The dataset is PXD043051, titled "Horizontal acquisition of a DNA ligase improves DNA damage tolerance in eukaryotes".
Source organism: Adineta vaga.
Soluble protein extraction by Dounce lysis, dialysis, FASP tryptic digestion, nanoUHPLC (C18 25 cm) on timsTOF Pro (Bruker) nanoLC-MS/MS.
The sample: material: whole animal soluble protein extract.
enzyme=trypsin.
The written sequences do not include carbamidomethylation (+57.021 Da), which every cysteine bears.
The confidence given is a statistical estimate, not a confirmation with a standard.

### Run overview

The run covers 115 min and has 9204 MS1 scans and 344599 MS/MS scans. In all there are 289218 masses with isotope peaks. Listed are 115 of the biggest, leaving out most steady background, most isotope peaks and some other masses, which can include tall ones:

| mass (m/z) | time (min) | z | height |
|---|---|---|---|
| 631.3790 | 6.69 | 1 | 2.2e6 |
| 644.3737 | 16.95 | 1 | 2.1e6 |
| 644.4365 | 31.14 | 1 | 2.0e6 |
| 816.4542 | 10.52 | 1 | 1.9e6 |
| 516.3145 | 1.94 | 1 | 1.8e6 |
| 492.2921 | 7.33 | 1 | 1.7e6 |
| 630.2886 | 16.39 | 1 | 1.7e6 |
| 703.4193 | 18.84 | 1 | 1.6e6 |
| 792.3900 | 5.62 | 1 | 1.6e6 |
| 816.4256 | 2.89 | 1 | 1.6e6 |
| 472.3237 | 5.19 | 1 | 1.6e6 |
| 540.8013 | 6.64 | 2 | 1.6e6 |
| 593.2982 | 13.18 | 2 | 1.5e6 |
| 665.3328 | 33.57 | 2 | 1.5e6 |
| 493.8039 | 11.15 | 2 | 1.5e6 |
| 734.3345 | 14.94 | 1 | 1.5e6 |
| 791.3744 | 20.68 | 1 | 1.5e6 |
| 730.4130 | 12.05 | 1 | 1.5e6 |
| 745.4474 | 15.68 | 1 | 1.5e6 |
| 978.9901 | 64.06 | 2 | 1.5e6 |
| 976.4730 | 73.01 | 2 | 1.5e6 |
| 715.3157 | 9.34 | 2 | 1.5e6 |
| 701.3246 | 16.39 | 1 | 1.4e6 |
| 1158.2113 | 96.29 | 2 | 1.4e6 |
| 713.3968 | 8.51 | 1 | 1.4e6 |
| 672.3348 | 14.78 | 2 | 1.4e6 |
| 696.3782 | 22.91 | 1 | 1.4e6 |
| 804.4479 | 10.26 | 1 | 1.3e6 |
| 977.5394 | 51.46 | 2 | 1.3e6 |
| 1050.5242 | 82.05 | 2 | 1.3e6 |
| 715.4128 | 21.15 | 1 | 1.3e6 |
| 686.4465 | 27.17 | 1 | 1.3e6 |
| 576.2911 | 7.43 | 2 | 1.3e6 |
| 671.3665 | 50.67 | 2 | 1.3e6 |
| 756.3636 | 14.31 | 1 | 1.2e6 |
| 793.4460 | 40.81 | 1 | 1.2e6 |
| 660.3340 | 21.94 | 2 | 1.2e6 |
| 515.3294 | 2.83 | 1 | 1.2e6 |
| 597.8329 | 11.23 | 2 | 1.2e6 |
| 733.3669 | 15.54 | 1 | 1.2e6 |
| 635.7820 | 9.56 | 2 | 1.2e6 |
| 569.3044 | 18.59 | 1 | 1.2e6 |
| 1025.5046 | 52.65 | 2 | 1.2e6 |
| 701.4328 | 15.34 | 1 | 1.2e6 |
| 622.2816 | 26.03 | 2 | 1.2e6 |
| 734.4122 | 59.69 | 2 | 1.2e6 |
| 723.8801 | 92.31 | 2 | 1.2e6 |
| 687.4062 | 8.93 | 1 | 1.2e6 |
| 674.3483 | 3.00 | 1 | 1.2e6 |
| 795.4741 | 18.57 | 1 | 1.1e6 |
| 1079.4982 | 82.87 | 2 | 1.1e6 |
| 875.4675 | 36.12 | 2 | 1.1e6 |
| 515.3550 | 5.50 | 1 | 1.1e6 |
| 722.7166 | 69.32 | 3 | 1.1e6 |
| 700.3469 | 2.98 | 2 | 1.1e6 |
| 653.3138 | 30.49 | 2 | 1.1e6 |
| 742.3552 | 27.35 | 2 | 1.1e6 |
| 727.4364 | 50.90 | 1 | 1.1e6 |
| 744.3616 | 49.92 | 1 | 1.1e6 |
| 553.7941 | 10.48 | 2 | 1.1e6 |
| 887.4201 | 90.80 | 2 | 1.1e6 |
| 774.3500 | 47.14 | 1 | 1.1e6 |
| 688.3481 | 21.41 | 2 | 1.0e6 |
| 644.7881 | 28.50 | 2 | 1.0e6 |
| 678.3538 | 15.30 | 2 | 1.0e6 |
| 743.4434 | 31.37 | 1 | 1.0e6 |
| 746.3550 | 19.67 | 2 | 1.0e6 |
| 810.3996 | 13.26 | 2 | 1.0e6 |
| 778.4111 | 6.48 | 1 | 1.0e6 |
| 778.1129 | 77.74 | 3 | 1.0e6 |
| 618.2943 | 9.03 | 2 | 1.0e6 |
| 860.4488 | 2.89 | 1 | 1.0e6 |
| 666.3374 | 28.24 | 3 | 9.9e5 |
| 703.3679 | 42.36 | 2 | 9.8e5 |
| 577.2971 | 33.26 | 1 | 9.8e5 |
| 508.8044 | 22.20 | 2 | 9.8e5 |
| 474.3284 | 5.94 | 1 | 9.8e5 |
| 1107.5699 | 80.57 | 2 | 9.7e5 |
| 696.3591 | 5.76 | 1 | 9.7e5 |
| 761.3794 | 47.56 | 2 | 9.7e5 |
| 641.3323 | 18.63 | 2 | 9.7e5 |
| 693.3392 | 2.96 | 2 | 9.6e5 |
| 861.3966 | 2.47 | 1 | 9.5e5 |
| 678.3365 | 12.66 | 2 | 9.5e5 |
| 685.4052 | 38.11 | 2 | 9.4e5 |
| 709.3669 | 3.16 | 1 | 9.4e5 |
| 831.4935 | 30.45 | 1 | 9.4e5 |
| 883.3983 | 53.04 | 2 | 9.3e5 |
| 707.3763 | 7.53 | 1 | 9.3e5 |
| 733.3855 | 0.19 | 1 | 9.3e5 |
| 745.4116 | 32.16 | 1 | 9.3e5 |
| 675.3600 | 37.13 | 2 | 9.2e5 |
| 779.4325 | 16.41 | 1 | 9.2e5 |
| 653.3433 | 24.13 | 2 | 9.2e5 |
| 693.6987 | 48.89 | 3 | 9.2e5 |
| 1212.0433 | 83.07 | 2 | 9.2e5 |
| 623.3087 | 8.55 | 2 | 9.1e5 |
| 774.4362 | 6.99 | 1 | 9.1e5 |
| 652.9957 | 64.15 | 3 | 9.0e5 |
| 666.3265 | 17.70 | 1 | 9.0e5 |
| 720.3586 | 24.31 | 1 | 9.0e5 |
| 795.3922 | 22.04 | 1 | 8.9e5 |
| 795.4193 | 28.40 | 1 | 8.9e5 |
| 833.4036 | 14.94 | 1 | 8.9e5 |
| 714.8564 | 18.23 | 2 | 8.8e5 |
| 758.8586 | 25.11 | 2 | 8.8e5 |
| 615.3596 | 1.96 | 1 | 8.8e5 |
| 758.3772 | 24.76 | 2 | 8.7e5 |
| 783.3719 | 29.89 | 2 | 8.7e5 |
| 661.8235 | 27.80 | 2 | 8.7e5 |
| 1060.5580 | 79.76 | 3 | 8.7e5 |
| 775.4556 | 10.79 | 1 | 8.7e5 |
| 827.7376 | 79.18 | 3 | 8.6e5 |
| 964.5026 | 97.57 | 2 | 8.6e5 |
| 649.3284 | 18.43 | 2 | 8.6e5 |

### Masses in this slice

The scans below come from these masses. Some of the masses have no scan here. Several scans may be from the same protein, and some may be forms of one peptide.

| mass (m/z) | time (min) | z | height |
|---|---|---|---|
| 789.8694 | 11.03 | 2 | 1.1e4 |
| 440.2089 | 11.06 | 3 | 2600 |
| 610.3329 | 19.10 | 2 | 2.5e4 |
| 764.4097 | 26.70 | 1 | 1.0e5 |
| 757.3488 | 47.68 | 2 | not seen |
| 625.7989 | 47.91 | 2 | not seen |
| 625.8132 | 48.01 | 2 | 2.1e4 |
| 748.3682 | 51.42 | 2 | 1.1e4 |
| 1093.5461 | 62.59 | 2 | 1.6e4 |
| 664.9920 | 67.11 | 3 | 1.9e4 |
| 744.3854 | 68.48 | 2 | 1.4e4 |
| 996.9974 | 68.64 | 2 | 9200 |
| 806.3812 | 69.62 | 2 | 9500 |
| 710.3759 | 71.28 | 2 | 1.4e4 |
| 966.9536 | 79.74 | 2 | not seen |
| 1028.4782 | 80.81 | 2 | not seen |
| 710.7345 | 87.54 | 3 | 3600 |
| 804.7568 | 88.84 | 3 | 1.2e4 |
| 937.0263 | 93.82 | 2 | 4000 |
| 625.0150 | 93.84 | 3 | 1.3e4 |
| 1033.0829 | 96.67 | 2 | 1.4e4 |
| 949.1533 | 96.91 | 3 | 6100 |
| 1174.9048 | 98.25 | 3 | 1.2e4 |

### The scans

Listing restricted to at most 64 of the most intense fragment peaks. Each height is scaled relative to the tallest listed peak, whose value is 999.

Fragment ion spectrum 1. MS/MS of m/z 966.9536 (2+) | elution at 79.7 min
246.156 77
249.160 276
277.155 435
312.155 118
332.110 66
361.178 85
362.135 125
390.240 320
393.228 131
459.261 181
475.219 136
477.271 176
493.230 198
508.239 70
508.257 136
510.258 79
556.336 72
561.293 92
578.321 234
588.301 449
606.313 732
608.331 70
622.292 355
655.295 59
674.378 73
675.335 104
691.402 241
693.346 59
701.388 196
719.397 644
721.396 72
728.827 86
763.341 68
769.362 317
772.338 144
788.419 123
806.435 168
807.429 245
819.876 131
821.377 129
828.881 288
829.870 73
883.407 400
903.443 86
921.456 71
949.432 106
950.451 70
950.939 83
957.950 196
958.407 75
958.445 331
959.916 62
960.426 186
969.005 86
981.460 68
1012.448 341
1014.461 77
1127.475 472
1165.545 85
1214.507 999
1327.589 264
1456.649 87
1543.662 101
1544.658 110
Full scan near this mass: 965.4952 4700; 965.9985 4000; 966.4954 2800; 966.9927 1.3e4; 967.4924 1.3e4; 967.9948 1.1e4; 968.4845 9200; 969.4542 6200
Suggested sequence: YLLSELSDENFNDFAR
Assignment confidence: 99%
Lower-ranked matches: n/a
Interpreted peaks: 246.16 -> y2; 249.16 -> a2; 277.16 -> b2; 332.11 -> int. SDE; 390.24 -> b3; 393.23 -> y3; 459.26 -> b4-H2O; 477.27 -> b4; 508.26 -> y4; 578.32 -> a5; 588.30 -> b5-H2O; 606.31 -> b5; 622.29 -> y5; 655.30 -> y11-H2O++; 691.40 -> a6; 701.39 -> b6-H2O; 719.40 -> b6; 728.83 -> y12++; 769.36 -> y6; 772.34 -> y13++; 788.42 -> b7-H2O; 806.44 -> b7; 819.88 -> y14-H2O++; 828.88 -> y14++; 883.41 -> y7; 903.44 -> b8-H2O; 921.46 -> b8; 957.95 -> p-H2O++; 958.45 -> p-NH3++; 1012.45 -> y8; 1127.48 -> y9; 1214.51 -> y10; 1327.59 -> y11; 1543.66 -> y13; 1544.66 -> y13 isotope

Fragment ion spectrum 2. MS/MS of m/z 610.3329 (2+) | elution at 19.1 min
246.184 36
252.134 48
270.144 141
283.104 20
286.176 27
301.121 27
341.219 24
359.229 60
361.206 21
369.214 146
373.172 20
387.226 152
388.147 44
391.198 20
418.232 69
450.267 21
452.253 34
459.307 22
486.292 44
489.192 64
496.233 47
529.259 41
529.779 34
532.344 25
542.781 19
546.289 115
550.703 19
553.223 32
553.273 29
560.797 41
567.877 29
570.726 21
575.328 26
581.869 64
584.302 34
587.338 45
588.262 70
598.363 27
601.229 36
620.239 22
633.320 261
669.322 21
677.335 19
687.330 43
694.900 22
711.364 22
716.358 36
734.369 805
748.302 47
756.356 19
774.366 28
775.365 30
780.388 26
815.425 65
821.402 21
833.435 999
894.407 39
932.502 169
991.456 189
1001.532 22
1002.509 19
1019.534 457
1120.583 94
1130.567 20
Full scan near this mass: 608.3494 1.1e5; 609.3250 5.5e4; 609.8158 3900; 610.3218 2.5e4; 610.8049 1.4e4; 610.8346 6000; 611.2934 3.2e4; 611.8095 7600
Suggested sequence: VTSVVTSQGDVK
Assignment confidence: 99%
Lower-ranked matches: n/a
Interpreted peaks: 246.18 -> y2; 270.14 -> b3-H2O; 286.18 -> int. SVV; 359.23 -> a4; 361.21 -> y3; 369.21 -> b4-H2O; 387.23 -> b4; 388.15 -> int. SQGD; 418.23 -> y4; 486.29 -> b5; 529.26 -> y5-NH3; 546.29 -> y5; 560.80 -> y11++; 587.34 -> b6; 633.32 -> y6; 716.36 -> y7-H2O; 734.37 -> y7; 815.43 -> y8-H2O; 833.44 -> y8; 932.50 -> y9; 1001.53 -> y10-H2O; 1002.51 -> y10-NH3; 1019.53 -> y10; 1120.58 -> y11

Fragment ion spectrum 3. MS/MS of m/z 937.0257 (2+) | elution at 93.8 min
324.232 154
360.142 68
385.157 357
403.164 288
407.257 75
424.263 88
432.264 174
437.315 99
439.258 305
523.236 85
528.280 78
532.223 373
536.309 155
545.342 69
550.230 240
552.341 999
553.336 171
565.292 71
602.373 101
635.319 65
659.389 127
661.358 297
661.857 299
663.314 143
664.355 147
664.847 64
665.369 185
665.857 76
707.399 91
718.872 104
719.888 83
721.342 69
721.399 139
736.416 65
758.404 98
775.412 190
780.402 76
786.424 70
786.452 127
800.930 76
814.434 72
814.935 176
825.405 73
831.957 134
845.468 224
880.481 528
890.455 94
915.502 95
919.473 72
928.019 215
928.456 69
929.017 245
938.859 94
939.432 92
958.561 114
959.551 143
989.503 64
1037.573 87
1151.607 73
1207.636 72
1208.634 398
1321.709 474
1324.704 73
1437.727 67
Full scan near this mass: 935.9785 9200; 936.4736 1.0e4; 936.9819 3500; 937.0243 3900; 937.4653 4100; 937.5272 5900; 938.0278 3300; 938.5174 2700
Suggested sequence: LPIIDPHEIWGGLWVK
Assignment confidence: 99%
Lower-ranked matches: n/a
Interpreted peaks: 324.23 -> b3; 432.26 -> y3; 437.32 -> b4; 439.26 -> int. PIID; 536.31 -> int. PIIDP; 545.34 -> y4; 552.34 -> b5; 602.37 -> y5; 659.39 -> y6; 661.36 -> y11++; 661.86 -> y11++ isotope; 664.85 -> b12++; 718.87 -> y12++; 721.40 -> b13++; 775.41 -> y13++; 786.45 -> b7; 814.43 -> b14++; 831.96 -> y14++; 845.47 -> y7; 880.48 -> y15++; 915.50 -> b8; 928.02 -> p-H2O++; 958.56 -> y8; 1207.64 -> y10-NH3; 1321.71 -> y11

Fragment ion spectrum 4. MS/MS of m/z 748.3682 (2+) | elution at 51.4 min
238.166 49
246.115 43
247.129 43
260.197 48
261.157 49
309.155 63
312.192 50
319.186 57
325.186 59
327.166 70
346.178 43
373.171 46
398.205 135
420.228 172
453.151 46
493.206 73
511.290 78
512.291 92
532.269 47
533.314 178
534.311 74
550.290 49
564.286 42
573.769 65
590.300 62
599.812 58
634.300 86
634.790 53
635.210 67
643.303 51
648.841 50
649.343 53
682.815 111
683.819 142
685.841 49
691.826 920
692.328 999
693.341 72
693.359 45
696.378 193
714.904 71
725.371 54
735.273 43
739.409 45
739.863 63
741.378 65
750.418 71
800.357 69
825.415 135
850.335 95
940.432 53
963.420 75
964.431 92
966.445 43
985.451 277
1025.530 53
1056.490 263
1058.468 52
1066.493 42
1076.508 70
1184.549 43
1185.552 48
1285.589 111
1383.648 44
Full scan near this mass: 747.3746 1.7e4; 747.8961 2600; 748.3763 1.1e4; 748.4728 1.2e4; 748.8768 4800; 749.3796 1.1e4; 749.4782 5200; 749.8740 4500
Suggested sequence: IPTQACEYICLK
Assignment confidence: 99%
Lower-ranked matches: n/a
Interpreted peaks: 260.20 -> y2; 309.16 -> int. PTQ-H2O; 312.19 -> b3; 327.17 -> int. PTQ; 398.21 -> int. PTQA; 420.23 -> y3; 511.29 -> b5; 533.31 -> y4; 634.30 -> y10-H2O++; 634.79 -> y10-NH3++; 643.30 -> y10++; 682.82 -> y11-H2O++; 691.83 -> y11++; 692.33 -> y11++ isotope; 696.38 -> y5; 739.86 -> p-NH3++; 800.36 -> b7; 825.42 -> y6; 963.42 -> b8; 985.45 -> y7; 1056.49 -> y8; 1076.51 -> b9; 1184.55 -> y9; 1185.55 -> y9 isotope; 1285.59 -> y10

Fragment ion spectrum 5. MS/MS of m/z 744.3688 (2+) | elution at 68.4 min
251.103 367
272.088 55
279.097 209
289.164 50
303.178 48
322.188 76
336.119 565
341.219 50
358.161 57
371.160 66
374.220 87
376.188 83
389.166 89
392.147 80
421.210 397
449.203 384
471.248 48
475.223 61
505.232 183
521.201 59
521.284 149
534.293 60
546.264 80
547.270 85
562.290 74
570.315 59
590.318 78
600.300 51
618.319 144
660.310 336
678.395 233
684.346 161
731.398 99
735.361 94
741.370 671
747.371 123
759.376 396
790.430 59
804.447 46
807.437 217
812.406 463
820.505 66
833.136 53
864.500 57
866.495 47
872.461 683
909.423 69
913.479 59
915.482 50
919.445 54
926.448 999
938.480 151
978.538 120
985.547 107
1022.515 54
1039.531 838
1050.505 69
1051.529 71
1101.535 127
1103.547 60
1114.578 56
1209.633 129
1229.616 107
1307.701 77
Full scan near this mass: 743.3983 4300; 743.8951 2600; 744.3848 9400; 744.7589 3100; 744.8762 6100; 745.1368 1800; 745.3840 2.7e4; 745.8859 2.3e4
Suggested sequence: DYGIINAGYFAQR
Assignment confidence: 99%
Lower-ranked matches: n/a
Interpreted peaks: 251.10 -> a2; 279.10 -> b2; 303.18 -> y2; 336.12 -> b3; 341.22 -> int. IIN; 374.22 -> y3; 421.21 -> a4; 449.20 -> b4; 521.28 -> y4; 534.29 -> a5; 562.29 -> b5; 684.35 -> y5; 735.36 -> p-H2O++; 741.37 -> y6; 747.37 -> b7; 812.41 -> y7; 909.42 -> y8-NH3; 926.45 -> y8; 1022.52 -> y9-NH3; 1039.53 -> y9; 1209.63 -> y11

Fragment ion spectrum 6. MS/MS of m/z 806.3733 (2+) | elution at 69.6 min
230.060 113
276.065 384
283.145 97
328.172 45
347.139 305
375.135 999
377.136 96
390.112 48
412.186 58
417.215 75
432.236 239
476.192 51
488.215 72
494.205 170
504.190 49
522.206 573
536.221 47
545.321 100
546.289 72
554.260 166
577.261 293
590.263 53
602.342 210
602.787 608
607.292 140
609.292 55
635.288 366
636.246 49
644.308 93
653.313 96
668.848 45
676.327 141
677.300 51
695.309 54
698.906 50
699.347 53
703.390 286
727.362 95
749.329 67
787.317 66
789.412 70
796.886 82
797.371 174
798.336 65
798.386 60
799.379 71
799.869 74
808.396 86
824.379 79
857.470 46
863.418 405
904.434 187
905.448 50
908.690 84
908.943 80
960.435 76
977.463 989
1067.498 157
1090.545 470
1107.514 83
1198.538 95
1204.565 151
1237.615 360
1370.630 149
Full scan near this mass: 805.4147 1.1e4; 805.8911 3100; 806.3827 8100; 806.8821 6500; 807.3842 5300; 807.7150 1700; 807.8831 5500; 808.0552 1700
Suggested sequence: CDVFINCTGLWAR
Assignment confidence: 99%
Lower-ranked matches: n/a
Interpreted peaks: 276.07 -> b2; 347.14 -> a3; 375.14 -> b3; 432.24 -> y3; 494.21 -> a4; 504.19 -> b4-H2O; 522.21 -> b4; 545.32 -> y4; 602.34 -> y5; 607.29 -> a5; 635.29 -> b5; 668.85 -> y11++; 703.39 -> y6; 749.33 -> b6; 797.37 -> p-H2O++; 863.42 -> y7; 960.44 -> y8-NH3; 977.46 -> y8; 1090.55 -> y9; 1237.62 -> y10

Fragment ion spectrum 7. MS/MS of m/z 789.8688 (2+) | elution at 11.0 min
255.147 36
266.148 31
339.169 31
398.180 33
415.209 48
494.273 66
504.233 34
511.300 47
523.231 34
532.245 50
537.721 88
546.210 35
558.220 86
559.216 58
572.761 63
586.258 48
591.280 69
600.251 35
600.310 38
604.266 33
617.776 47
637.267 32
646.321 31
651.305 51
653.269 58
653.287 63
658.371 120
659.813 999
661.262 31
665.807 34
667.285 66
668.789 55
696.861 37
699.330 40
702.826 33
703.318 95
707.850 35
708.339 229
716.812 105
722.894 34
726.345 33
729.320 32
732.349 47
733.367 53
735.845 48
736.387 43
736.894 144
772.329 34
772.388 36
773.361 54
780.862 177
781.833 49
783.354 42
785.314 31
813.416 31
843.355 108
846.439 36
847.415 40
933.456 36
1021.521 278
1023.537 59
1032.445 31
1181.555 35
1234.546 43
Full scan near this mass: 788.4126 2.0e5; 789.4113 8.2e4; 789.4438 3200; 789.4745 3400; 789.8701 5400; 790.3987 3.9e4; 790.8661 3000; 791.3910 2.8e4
Suggested sequence: YPHCPEHFHQVK
Assignment confidence: 98%
Lower-ranked matches: n/a
Interpreted peaks: 398.18 -> b3; 494.27 -> y4-NH3; 511.30 -> y4; 558.22 -> b4; 591.28 -> y9++; 637.27 -> b5-H2O; 651.31 -> y10-NH3++; 658.37 -> y5; 659.81 -> y10++; 667.29 -> b10++; 699.33 -> y11-H2O++; 708.34 -> y11++; 716.81 -> b11++; 780.86 -> p-H2O++; 1021.52 -> y8; 1181.56 -> y9

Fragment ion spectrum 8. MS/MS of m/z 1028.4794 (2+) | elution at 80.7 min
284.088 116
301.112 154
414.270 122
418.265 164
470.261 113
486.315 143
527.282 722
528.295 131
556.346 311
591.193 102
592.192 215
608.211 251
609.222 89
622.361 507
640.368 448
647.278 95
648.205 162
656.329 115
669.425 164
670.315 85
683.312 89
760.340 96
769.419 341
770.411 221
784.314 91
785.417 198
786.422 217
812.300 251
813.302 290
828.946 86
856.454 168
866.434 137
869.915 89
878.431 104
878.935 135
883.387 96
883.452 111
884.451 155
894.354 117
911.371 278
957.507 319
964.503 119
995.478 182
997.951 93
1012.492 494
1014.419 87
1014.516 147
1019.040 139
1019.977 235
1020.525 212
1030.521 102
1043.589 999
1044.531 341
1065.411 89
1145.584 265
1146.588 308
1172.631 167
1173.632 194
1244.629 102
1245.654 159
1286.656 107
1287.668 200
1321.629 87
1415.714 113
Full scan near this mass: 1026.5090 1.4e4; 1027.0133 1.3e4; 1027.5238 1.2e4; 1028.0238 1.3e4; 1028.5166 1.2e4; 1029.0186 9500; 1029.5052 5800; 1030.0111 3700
Suggested sequence: NGEFCGFVTSTAYGFTLGK
Assignment confidence: 99%
Lower-ranked matches: n/a
Interpreted peaks: 284.09 -> b3-NH3; 301.11 -> b3; 418.27 -> y4; 591.19 -> b5-NH3; 608.21 -> b5; 622.36 -> y6; 648.21 -> b6-NH3; 785.42 -> y7; 812.30 -> b7; 856.45 -> y8; 869.92 -> y16-NH3++; 878.43 -> y16++; 878.94 -> y16++ isotope; 894.35 -> b8-NH3; 911.37 -> b8; 957.51 -> y9; 1019.98 -> p-NH3++; 1044.53 -> y10; 1145.58 -> y11; 1146.59 -> y11 isotope; 1244.63 -> y12
Probably co-isolated: GAALDVLENEPYNLAAGPLK [z=2] - 414.27 -> y4; 527.28 -> b6; 556.35 -> y6; 640.37 -> b7; 669.43 -> y7; 883.45 -> b9; 1012.49 -> b10; 1043.59 -> y10; 1172.63 -> y11; 1415.71 -> y13

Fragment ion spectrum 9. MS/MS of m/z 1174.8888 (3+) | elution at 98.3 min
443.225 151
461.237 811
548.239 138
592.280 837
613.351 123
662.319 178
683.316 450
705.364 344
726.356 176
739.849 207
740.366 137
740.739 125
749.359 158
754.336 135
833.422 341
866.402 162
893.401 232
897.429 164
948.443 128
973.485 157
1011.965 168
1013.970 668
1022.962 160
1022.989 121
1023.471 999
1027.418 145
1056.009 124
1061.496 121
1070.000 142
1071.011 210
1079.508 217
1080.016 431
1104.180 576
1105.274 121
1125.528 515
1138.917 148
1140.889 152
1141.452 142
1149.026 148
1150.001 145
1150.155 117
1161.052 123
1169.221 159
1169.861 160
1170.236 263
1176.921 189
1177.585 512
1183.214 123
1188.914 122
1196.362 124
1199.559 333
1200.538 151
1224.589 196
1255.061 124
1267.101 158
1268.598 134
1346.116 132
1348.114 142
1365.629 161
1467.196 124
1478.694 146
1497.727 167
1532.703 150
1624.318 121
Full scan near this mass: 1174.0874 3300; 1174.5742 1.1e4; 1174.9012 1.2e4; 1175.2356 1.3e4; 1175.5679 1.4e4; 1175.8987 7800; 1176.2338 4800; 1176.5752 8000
Suggested sequence: LTHTGEDGFMLYIPSEYALCVYEQLMEQGK
Assignment confidence: 90%
Lower-ranked matches: n/a
Interpreted peaks: 443.23 -> y4-H2O; 461.24 -> y4; 548.24 -> int. PSEYA; 592.28 -> y5; 683.32 -> b12++; 705.36 -> y6; 739.85 -> b13++; 740.37 -> y12-H2O++; 749.36 -> y12++; 754.34 -> b7; 833.42 -> y7; 866.40 -> y14++; 1013.97 -> y17-H2O++; 1022.96 -> y17++; 1070.00 -> b19++; 1071.01 -> y18-NH3++; 1079.51 -> y18++; 1080.02 -> y18++ isotope; 1125.53 -> y9; 1161.05 -> y19++; 1169.22 -> p-NH3+++; 1199.56 -> b21++; 1224.59 -> y10; 1348.11 -> y22-NH3++; 1365.63 -> b12; 1478.69 -> b13; 1497.73 -> y12

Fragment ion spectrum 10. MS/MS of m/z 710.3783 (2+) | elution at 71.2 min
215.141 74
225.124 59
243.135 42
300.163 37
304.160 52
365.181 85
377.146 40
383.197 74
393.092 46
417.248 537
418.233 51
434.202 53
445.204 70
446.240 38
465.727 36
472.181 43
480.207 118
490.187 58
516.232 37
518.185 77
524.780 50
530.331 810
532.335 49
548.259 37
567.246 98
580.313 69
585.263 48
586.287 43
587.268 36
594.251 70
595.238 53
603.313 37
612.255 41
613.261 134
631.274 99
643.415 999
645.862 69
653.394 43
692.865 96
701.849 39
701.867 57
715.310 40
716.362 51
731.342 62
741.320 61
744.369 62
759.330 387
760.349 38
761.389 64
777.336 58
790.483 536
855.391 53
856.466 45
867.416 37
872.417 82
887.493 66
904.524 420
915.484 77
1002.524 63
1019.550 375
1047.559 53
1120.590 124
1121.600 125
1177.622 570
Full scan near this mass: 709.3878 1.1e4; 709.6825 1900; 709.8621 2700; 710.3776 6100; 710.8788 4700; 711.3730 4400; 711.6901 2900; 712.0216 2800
Suggested sequence: ELGTDNFIIIER
Assignment confidence: 99%
Lower-ranked matches: n/a
Interpreted peaks: 215.14 -> a2; 225.12 -> b2-H2O; 243.14 -> b2; 304.16 -> y2; 377.15 -> int. DNF; 383.20 -> b4-H2O; 417.25 -> y3; 516.23 -> b5; 530.33 -> y4; 580.31 -> y10-H2O++; 612.26 -> b6-H2O; 643.42 -> y5; 645.86 -> y11++; 701.87 -> p-NH3++; 759.33 -> b7-H2O; 777.34 -> b7; 790.48 -> y6; 872.42 -> b8-H2O; 887.49 -> y7-NH3; 904.52 -> y7; 1002.52 -> y8-NH3; 1019.55 -> y8; 1120.59 -> y9; 1121.60 -> y9 isotope; 1177.62 -> y10

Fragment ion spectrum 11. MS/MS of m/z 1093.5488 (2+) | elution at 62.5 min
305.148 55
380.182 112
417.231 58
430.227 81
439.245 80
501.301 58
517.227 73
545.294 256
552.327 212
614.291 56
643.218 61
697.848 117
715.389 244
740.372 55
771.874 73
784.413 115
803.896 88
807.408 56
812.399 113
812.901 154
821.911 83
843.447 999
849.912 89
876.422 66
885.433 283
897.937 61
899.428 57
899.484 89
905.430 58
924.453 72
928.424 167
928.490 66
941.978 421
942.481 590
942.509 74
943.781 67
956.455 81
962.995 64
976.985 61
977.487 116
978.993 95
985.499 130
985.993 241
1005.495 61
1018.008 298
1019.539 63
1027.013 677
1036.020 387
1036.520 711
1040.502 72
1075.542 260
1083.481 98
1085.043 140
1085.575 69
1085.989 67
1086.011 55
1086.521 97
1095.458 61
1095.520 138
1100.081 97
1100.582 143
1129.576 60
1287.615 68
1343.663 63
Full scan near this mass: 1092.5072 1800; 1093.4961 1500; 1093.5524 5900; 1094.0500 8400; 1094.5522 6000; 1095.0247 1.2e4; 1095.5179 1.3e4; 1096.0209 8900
Suggested sequence: ARPNLYQPSEMGPTVQLSTP
Assignment confidence: 99%
Lower-ranked matches: n/a
Interpreted peaks: 417.23 -> y4; 430.23 -> int. QLST; 439.25 -> b4; 545.29 -> y5; 552.33 -> b5; 715.39 -> b6; 771.87 -> b14++; 812.40 -> b15-H2O++; 812.90 -> b15-NH3++; 843.45 -> b7; 876.42 -> b16-H2O++; 885.43 -> b16++; 899.48 -> y9; 941.98 -> b17++; 942.48 -> b17++ isotope; 976.99 -> b18-NH3++; 977.49 -> b18-NH3++ isotope; 985.50 -> b18++; 985.99 -> b18++ isotope; 1027.01 -> b19-H2O++; 1036.02 -> b19++; 1036.52 -> b19++ isotope; 1085.04 -> p-NH3++; 1287.62 -> b11; 1343.66 -> y13

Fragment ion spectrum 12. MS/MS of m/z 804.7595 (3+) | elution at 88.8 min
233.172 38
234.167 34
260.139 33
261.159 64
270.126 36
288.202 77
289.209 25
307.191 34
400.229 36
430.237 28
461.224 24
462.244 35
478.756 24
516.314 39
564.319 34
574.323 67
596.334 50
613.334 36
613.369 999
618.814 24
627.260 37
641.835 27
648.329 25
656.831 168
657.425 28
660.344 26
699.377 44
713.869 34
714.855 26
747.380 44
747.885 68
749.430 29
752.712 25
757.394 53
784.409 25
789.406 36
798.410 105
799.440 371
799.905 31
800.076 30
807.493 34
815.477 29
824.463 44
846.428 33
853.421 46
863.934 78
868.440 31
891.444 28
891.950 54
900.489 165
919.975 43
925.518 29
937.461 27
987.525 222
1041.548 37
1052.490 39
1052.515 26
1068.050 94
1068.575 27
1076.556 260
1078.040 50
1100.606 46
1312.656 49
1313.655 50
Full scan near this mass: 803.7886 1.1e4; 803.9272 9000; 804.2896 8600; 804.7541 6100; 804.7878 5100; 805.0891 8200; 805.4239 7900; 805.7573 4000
Suggested sequence: (+27.99)-YIAELIHTGNTALSTWPIDIR
Assignment confidence: 20%
Lower-ranked matches: YIAELIHT(+27.99)GNTALSTWPIDIR - 10%; YIAELIHTGNT(+27.99)ALSTWPIDIR - 10%
Interpreted peaks for the first candidate: 288.20 -> y2; 307.19 -> y5++; 400.23 -> y6++; 516.31 -> y4; 596.33 -> y5-NH3; 613.37 -> y5; 648.33 -> b12-NH3++; 656.83 -> b12++; 713.87 -> y13-NH3++; 747.89 -> b14-H2O++; 798.41 -> b15-H2O++; 799.44 -> y6; 868.44 -> b7; 891.44 -> b16-H2O++; 891.95 -> b16-NH3++; 900.49 -> y7; 987.53 -> y8; 1100.61 -> y9; 1312.66 -> b12; 1313.66 -> b12 isotope

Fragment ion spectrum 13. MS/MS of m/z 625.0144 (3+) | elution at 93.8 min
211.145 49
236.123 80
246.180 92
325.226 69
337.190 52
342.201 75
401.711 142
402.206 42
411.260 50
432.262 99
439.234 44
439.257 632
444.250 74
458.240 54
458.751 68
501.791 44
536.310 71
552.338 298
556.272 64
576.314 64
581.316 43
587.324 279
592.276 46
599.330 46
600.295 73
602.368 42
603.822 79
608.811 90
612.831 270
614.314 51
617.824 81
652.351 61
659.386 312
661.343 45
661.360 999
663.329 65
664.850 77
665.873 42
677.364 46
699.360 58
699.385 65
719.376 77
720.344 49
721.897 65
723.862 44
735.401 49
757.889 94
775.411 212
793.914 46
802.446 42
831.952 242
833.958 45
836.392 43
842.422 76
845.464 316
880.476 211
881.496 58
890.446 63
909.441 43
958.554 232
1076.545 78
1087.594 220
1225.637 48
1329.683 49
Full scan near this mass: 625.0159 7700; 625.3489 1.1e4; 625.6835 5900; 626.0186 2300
The same neutral mass as scan 3, in a different charge state and at about the same time. Shared peaks include scan 3's y5, y6, y7, y8, y11++, y13++, y14++ and y15++.
Suggested sequence: LPIIDPHEIWGGLWVK
Assignment confidence: 99%
Lower-ranked matches: n/a
Interpreted peaks: 211.15 -> b2; 246.18 -> y2; 342.20 -> int. IID; 432.26 -> y3; 439.26 -> int. PIID; 536.31 -> int. PIIDP; 552.34 -> b5; 587.32 -> y15+++; 602.37 -> y5; 603.82 -> y10-H2O++; 612.83 -> y10++; 652.35 -> y11-H2O++; 659.39 -> y6; 661.36 -> y11++; 663.33 -> int. PHEIW; 664.85 -> b12++; 720.34 -> int. PHEIWG; 775.41 -> y13++; 831.95 -> y14++; 845.46 -> y7; 880.48 -> y15++; 958.55 -> y8; 1087.59 -> y9

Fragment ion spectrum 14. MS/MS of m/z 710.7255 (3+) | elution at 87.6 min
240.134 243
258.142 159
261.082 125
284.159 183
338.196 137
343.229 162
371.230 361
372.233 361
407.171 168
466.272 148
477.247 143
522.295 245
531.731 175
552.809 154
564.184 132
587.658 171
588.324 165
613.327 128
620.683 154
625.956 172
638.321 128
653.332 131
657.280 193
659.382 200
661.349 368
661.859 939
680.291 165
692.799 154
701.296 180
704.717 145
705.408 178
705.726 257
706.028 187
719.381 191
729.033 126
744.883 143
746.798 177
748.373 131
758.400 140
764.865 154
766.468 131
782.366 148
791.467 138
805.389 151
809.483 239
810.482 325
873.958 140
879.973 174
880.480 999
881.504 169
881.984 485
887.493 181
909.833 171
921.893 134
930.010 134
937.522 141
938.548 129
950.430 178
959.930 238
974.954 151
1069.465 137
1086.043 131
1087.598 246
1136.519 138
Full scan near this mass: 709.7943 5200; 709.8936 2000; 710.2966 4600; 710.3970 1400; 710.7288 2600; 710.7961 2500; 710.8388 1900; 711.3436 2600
Against scan 3, the neutral mass is about 257.12 Da heavier. The peaks in common include scan 3's y6, y11++ and y15++.
Suggested sequence: EKLPIIDPHEIWGGLWVK
Assignment confidence: 90%
Lower-ranked matches: n/a
Interpreted peaks: 240.13 -> b2-H2O; 258.14 -> b2; 343.23 -> a3; 371.23 -> b3; 477.25 -> int. PHEI; 522.30 -> b9++; 659.38 -> y6; 661.35 -> y11++; 704.72 -> p-H2O+++; 791.47 -> b7-H2O; 809.48 -> b7; 880.48 -> y15++; 1087.60 -> y9

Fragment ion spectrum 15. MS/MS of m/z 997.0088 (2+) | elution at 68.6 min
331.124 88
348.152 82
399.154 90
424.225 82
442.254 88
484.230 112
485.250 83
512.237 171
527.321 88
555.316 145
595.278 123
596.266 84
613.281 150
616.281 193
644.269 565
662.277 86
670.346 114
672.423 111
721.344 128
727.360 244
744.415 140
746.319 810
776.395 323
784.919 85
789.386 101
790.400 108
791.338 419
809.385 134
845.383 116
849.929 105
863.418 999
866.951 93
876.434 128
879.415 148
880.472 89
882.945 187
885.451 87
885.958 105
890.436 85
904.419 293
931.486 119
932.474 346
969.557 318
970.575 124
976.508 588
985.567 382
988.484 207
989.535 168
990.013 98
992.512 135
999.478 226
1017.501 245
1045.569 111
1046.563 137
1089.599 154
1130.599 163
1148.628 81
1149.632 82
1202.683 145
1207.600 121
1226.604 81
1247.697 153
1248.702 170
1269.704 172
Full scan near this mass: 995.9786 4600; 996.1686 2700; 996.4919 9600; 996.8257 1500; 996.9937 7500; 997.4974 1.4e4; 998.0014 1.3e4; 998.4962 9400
Suggested sequence: LDDYHFLLISPTSQSTR
Assignment confidence: 90%
Lower-ranked matches: n/a
Interpreted peaks: 644.27 -> b5; 776.40 -> y7; 791.34 -> b6; 863.42 -> y8; 882.95 -> y15++; 904.42 -> b7; 976.51 -> y9; 988.48 -> p-NH3++; 999.48 -> b8-H2O; 1017.50 -> b8; 1089.60 -> y10; 1130.60 -> b9; 1202.68 -> y11

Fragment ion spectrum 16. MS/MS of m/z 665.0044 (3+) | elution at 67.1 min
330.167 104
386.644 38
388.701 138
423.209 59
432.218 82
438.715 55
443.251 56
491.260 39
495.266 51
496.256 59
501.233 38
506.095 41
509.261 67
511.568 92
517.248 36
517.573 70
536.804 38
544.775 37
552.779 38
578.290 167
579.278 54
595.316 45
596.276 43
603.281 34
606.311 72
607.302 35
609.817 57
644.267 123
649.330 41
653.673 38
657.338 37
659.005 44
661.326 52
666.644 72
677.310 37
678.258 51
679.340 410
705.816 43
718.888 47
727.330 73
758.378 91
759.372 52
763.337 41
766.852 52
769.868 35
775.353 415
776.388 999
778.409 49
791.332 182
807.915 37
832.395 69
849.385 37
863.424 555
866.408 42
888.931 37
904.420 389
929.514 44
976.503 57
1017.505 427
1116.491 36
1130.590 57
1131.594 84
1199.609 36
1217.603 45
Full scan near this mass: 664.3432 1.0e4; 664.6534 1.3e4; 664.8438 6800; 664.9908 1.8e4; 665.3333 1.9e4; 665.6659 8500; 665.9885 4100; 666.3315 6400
Same neutral mass as scan 15, in a different charge state. Recurring here: scan 15's b5, b6, b7, b8, b9, y7, y8 and y9.
Suggested sequence: LDDYHFLLISPTSQSTR
Assignment confidence: 99%
Lower-ranked matches: n/a
Interpreted peaks: 388.70 -> y7++; 423.21 -> y8-H2O++; 432.22 -> y8++; 491.26 -> y4; 501.23 -> int. PTSQS; 509.26 -> b8++; 578.29 -> y5; 644.27 -> b5; 659.01 -> p-H2O+++; 661.33 -> y6-H2O; 679.34 -> y6; 758.38 -> y7-H2O; 759.37 -> y7-NH3; 763.34 -> a6; 776.39 -> y7; 791.33 -> b6; 863.42 -> y8; 904.42 -> b7; 976.50 -> y9; 1017.51 -> b8; 1130.59 -> b9; 1199.61 -> b10-H2O; 1217.60 -> b10

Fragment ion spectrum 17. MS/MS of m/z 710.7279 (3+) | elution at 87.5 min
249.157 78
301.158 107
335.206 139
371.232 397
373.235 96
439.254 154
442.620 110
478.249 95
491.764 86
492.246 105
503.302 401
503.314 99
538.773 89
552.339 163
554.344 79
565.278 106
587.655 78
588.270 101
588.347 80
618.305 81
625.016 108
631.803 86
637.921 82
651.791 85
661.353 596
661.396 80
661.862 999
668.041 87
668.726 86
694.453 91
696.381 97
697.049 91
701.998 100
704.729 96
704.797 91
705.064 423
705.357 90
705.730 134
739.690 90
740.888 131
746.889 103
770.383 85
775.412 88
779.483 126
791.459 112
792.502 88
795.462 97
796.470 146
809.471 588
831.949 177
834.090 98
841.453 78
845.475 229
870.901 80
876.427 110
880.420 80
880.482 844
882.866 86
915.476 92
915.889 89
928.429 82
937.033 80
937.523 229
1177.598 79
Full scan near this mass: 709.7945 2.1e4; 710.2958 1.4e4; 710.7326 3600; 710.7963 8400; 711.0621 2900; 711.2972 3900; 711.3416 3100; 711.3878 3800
The same precursor as scan 14 and at about the same time. Shared peaks include that scan's b3, b7, y11++ and y15++.
Suggested sequence: EKLPIIDPHEIWGGLWVK
Assignment confidence: 90%
Lower-ranked matches: n/a
Interpreted peaks: 371.23 -> b3; 439.25 -> int. PIID; 625.02 -> y16+++; 661.35 -> y11++; 694.45 -> b6; 704.73 -> p-H2O+++; 705.06 -> p-NH3+++; 775.41 -> y13++; 791.46 -> b7-H2O; 809.47 -> b7; 831.95 -> y14++; 841.45 -> b15-NH3++; 845.48 -> y7; 880.48 -> y15++; 937.03 -> y16++

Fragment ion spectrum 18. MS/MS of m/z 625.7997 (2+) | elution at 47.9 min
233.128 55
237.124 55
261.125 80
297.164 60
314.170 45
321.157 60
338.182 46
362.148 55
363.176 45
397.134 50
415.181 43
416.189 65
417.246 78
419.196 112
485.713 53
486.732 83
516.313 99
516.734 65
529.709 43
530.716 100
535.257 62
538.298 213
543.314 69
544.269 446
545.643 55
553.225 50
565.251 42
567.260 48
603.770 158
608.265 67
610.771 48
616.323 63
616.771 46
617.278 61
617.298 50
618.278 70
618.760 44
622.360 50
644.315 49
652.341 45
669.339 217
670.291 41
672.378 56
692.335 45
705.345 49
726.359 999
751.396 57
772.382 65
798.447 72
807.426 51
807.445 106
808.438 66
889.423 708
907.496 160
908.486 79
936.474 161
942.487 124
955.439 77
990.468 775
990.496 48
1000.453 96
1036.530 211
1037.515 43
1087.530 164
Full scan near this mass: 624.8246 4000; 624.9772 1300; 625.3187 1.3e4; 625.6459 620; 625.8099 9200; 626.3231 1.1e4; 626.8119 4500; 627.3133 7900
Suggested sequence: YPTYGMSLYR
Assignment confidence: 99%
Lower-ranked matches: n/a
Interpreted peaks: 233.13 -> a2; 261.13 -> b2; 321.16 -> y2-NH3; 338.18 -> y2; 486.73 -> y8-H2O++; 535.26 -> y9-H2O++; 538.30 -> y4; 544.27 -> y9++; 617.28 -> p-NH3++; 669.34 -> y5; 726.36 -> y6; 889.42 -> y7; 990.47 -> y8; 1087.53 -> y9

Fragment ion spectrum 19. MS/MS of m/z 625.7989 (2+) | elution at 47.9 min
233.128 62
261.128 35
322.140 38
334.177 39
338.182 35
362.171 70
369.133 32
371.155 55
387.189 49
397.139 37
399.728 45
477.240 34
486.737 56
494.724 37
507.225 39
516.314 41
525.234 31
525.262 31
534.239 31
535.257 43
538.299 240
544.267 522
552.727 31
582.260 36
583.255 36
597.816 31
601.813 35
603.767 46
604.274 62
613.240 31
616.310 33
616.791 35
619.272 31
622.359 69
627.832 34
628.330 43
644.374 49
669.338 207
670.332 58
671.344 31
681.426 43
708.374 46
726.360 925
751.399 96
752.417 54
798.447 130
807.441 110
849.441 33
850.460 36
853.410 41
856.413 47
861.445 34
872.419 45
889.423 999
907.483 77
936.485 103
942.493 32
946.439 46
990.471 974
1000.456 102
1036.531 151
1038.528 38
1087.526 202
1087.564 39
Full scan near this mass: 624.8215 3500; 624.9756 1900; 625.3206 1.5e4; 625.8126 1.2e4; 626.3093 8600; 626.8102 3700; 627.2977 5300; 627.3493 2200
Same precursor as scan 18 and at about the same time. Recurring here: scan 18's y2, y4, y5, y6, y7, y8, y9 and y9++.
Suggested sequence: YPTYGMSLYR
Assignment confidence: 99%
Lower-ranked matches: n/a
Interpreted peaks: 233.13 -> a2; 322.14 -> int. TYG; 334.18 -> a3; 338.18 -> y2; 362.17 -> b3; 486.74 -> y8-H2O++; 507.23 -> b4-H2O; 525.23 -> b4; 535.26 -> y9-H2O++; 538.30 -> y4; 544.27 -> y9++; 582.26 -> b5; 616.79 -> p-H2O++; 669.34 -> y5; 726.36 -> y6; 889.42 -> y7; 990.47 -> y8; 1087.53 -> y9

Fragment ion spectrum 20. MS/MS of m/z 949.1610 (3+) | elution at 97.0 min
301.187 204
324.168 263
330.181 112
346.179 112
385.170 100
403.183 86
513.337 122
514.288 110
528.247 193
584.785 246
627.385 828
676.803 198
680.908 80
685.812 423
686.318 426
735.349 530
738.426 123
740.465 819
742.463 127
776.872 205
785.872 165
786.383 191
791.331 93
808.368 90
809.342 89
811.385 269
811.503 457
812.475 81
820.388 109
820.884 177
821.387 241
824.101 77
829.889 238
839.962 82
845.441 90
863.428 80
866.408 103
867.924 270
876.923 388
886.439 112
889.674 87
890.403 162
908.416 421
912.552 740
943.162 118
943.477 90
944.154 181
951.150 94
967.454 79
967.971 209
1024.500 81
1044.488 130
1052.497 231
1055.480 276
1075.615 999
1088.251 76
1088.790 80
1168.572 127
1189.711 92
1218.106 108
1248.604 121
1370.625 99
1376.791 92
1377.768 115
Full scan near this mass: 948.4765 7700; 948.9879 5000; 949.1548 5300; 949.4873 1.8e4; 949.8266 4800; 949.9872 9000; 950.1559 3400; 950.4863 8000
Suggested sequence: SHVPEDGSVFLSDVTSLYTALNVIGPK
Assignment confidence: 99%
Lower-ranked matches: n/a
Interpreted peaks: 301.19 -> y3; 324.17 -> b3; 403.18 -> int. SDVT; 513.34 -> y5; 528.25 -> b10++; 584.79 -> b11++; 627.39 -> y6; 676.80 -> b13-H2O++; 685.81 -> b13++; 686.32 -> b13++ isotope; 735.35 -> b14++; 738.43 -> y14++; 740.47 -> y7; 776.87 -> b15-H2O++; 785.87 -> b15++; 791.33 -> b8-H2O; 809.34 -> b8; 811.50 -> y8; 820.39 -> b16-H2O++; 820.88 -> b16-H2O++ isotope; 821.39 -> b16-H2O++ 2nd isotope; 876.92 -> b17-H2O++; 890.40 -> b9-H2O; 908.42 -> b9; 912.55 -> y9; 943.16 -> p-H2O+++; 943.48 -> p-NH3+++; 967.45 -> b18++; 1044.49 -> b20-H2O++; 1055.48 -> b10; 1075.62 -> y10; 1168.57 -> b11; 1370.63 -> b13; 1376.79 -> y13

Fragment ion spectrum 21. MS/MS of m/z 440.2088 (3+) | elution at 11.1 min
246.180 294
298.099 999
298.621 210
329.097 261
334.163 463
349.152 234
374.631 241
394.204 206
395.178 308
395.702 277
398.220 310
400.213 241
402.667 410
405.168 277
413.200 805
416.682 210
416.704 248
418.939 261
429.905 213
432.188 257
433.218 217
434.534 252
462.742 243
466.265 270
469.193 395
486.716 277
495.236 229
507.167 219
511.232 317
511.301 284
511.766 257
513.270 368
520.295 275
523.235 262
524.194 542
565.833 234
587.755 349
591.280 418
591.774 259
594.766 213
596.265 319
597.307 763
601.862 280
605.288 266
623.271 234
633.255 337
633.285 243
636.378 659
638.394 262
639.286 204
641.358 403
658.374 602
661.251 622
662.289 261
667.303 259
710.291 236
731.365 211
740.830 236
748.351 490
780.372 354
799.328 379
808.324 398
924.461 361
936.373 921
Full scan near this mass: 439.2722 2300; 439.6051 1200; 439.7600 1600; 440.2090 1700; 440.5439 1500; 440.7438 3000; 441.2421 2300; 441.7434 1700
Against scan 7, this peptide measures about 260.12 Da lighter. The peaks in common include scan 7's y4, y5 and y9++. Moved by the same mass: that scan's b4 to 298.10 (b2 here).
Suggested sequence: HCPEHFHQVK
Assignment confidence: 99%
Lower-ranked matches: n/a
Interpreted peaks: 246.18 -> y2; 298.10 -> b2; 398.22 -> y6++; 434.53 -> p-NH3+++; 462.74 -> y7++; 511.23 -> int. PEHF; 511.30 -> y4; 524.19 -> b4; 591.28 -> y9++; 633.26 -> a5; 658.37 -> y5; 661.25 -> b5; 808.32 -> b6; 924.46 -> y7

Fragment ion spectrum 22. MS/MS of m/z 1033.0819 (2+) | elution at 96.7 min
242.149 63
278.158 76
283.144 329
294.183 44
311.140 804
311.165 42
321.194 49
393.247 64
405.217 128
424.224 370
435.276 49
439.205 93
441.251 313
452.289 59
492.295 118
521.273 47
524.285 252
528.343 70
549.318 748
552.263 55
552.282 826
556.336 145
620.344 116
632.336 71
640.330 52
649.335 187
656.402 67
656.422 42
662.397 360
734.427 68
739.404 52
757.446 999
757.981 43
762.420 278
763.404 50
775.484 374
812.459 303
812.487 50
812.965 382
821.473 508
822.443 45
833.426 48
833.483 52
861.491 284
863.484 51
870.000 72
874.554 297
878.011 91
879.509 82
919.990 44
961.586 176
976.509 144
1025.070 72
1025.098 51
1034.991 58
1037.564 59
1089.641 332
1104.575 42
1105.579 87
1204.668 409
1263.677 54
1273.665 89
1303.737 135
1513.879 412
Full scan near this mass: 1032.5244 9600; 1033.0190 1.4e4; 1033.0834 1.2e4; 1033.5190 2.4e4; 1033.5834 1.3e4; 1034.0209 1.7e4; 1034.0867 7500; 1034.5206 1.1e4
Suggested sequence: FYIQPLADRSVLIGGFLR
Assignment confidence: 99%
Lower-ranked matches: n/a
Interpreted peaks: 242.15 -> int. IQ; 283.14 -> a2; 311.14 -> b2; 405.22 -> int. YIQ; 424.22 -> b3; 435.28 -> y3; 452.29 -> int. IQPL; 492.30 -> y4; 524.29 -> a4; 549.32 -> y5; 552.28 -> b4; 649.34 -> b5; 662.40 -> y6; 734.43 -> a6; 757.45 -> y14++; 762.42 -> b6; 775.48 -> y7; 812.46 -> y15-H2O++; 812.97 -> y15-NH3++; 821.47 -> y15++; 874.55 -> y8; 878.01 -> y16++; 961.59 -> y9; 1104.58 -> b9; 1273.67 -> b11-NH3; 1303.74 -> y12; 1513.88 -> y14

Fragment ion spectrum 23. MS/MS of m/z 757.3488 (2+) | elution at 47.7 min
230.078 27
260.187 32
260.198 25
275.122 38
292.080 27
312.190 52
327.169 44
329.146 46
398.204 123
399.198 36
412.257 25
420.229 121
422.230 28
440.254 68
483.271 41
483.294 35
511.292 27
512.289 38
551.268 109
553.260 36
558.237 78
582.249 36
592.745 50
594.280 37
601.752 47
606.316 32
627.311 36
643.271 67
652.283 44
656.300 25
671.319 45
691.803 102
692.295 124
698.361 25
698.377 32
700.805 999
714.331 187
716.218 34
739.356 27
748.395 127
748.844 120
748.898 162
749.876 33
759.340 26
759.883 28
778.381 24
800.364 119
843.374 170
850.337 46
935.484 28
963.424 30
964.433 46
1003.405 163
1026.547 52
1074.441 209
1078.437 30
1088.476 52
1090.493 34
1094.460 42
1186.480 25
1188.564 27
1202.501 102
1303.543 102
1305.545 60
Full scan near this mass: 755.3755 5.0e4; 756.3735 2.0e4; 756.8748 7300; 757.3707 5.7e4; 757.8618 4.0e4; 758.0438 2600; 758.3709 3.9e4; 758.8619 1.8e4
Suggested sequence: IPTQACEYMCLK
Assignment confidence: 99%
Lower-ranked matches: n/a
Interpreted peaks: 260.20 -> y2; 292.08 -> int. MC; 312.19 -> b3; 327.17 -> int. PTQ; 398.20 -> int. PTQA; 412.26 -> a4; 420.23 -> y3; 440.25 -> b4; 483.29 -> a5; 511.29 -> b5; 551.27 -> y4; 558.24 -> int. PTQAC; 592.75 -> y9-H2O++; 601.75 -> y9++; 643.27 -> y10-H2O++; 652.28 -> y10++; 671.32 -> b6; 691.80 -> y11-H2O++; 692.30 -> y11-NH3++; 700.81 -> y11++; 714.33 -> y5; 800.36 -> b7; 843.37 -> y6; 963.42 -> b8; 1003.41 -> y7; 1074.44 -> y8; 1094.46 -> b9; 1202.50 -> y9; 1303.54 -> y10

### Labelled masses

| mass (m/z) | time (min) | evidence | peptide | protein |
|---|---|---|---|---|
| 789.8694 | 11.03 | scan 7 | YPHCPEHFHQVK | Uncharacterized protein (A0A814TLT9) |
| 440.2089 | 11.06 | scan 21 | HCPEHFHQVK | Uncharacterized protein (A0A814TLT9) |
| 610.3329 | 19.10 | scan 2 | VTSVVTSQGDVK | a variant or close relative of Pyruvate dehydrogenase phosphatase regulatory subunit, mitochondrial (A0A814UVU0) |
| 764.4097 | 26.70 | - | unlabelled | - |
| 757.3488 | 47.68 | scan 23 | IPTQACEYMCLK | Pyruvate dehydrogenase phosphatase regulatory subunit, mitochondrial (A0A814UVU0) |
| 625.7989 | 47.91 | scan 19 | YPTYGMSLYR | Pyruvate dehydrogenase phosphatase regulatory subunit, mitochondrial (A0A814UVU0) |
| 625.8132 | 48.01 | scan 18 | YPTYGMSLYR | Pyruvate dehydrogenase phosphatase regulatory subunit, mitochondrial (A0A814UVU0) |
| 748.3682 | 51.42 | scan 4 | IPTQACEYICLK | a variant or close relative of Pyruvate dehydrogenase phosphatase regulatory subunit, mitochondrial (A0A814UVU0) |
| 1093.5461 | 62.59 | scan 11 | ARPNLYQPSEMGPTVQLSTP | Pyruvate dehydrogenase phosphatase regulatory subunit, mitochondrial (A0A814UVU0) |
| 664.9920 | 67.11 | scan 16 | LDDYHFLLISPTSQSTR | Pyruvate dehydrogenase phosphatase regulatory subunit, mitochondrial (A0A814UVU0) |
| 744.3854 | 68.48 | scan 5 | DYGIINAGYFAQR | Pyruvate dehydrogenase phosphatase regulatory subunit, mitochondrial (A0A814UVU0) |
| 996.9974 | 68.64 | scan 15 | LDDYHFLLISPTSQSTR | Pyruvate dehydrogenase phosphatase regulatory subunit, mitochondrial (A0A814UVU0) |
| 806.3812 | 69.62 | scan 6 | CDVFINCTGLWAR | Pyruvate dehydrogenase phosphatase regulatory subunit, mitochondrial (A0A814UVU0) |
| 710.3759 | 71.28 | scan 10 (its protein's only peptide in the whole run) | ELGTDNFIIIER | HpcH/HpaI aldolase/citrate lyase domain-containing protein (A0A814UQ50) (rests on one peptide) |
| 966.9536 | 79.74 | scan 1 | YLLSELSDENFNDFAR | a variant or close relative of Pyruvate dehydrogenase phosphatase regulatory subunit, mitochondrial (A0A814UVU0) |
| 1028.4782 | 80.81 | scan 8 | NGEFCGFVTSTAYGFTLGK | Pyruvate dehydrogenase phosphatase regulatory subunit, mitochondrial (A0A814UVU0) |
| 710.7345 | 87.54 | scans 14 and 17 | EKLPIIDPHEIWGGLWVK | Pyruvate dehydrogenase phosphatase regulatory subunit, mitochondrial (A0A814UVU0) |
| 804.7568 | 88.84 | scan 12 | (+27.99)-YIAELIHTGNTALSTWPIDIR (only a guess) | a variant or close relative of Pyruvate dehydrogenase phosphatase regulatory subunit, mitochondrial (A0A814UVU0), if the peptide is right |
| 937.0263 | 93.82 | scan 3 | LPIIDPHEIWGGLWVK | Pyruvate dehydrogenase phosphatase regulatory subunit, mitochondrial (A0A814UVU0) |
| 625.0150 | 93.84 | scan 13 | LPIIDPHEIWGGLWVK | Pyruvate dehydrogenase phosphatase regulatory subunit, mitochondrial (A0A814UVU0) |
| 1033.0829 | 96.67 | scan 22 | FYIQPLADRSVLIGGFLR | a variant or close relative of Pyruvate dehydrogenase phosphatase regulatory subunit, mitochondrial (A0A814UVU0) |
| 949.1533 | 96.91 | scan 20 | SHVPEDGSVFLSDVTSLYTALNVIGPK | Pyruvate dehydrogenase phosphatase regulatory subunit, mitochondrial (A0A814UVU0) |
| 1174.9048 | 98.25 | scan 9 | LTHTGEDGFMLYIPSEYALCVYEQLMEQGK | Pyruvate dehydrogenase phosphatase regulatory subunit, mitochondrial (A0A814UVU0) |

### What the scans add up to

- Scans 1, 2, 3, 4, 5, 6, 8, 9, 11, 13, 14, 15, 16, 17, 18, 19, 20, 22 and 23: 15 peptides of Pyruvate dehydrogenase phosphatase regulatory subunit, mitochondrial (XAT740_LOCUS22543, A0A814UVU0, Adineta ricciae) or of its close relatives. Scan 12 may belong here too.
- Scans 7 and 21: 2 peptides of Uncharacterized protein (XAT740_LOCUS21567, A0A814TLT9, Adineta ricciae). These scans cover residues 123-134 of its 141 residues.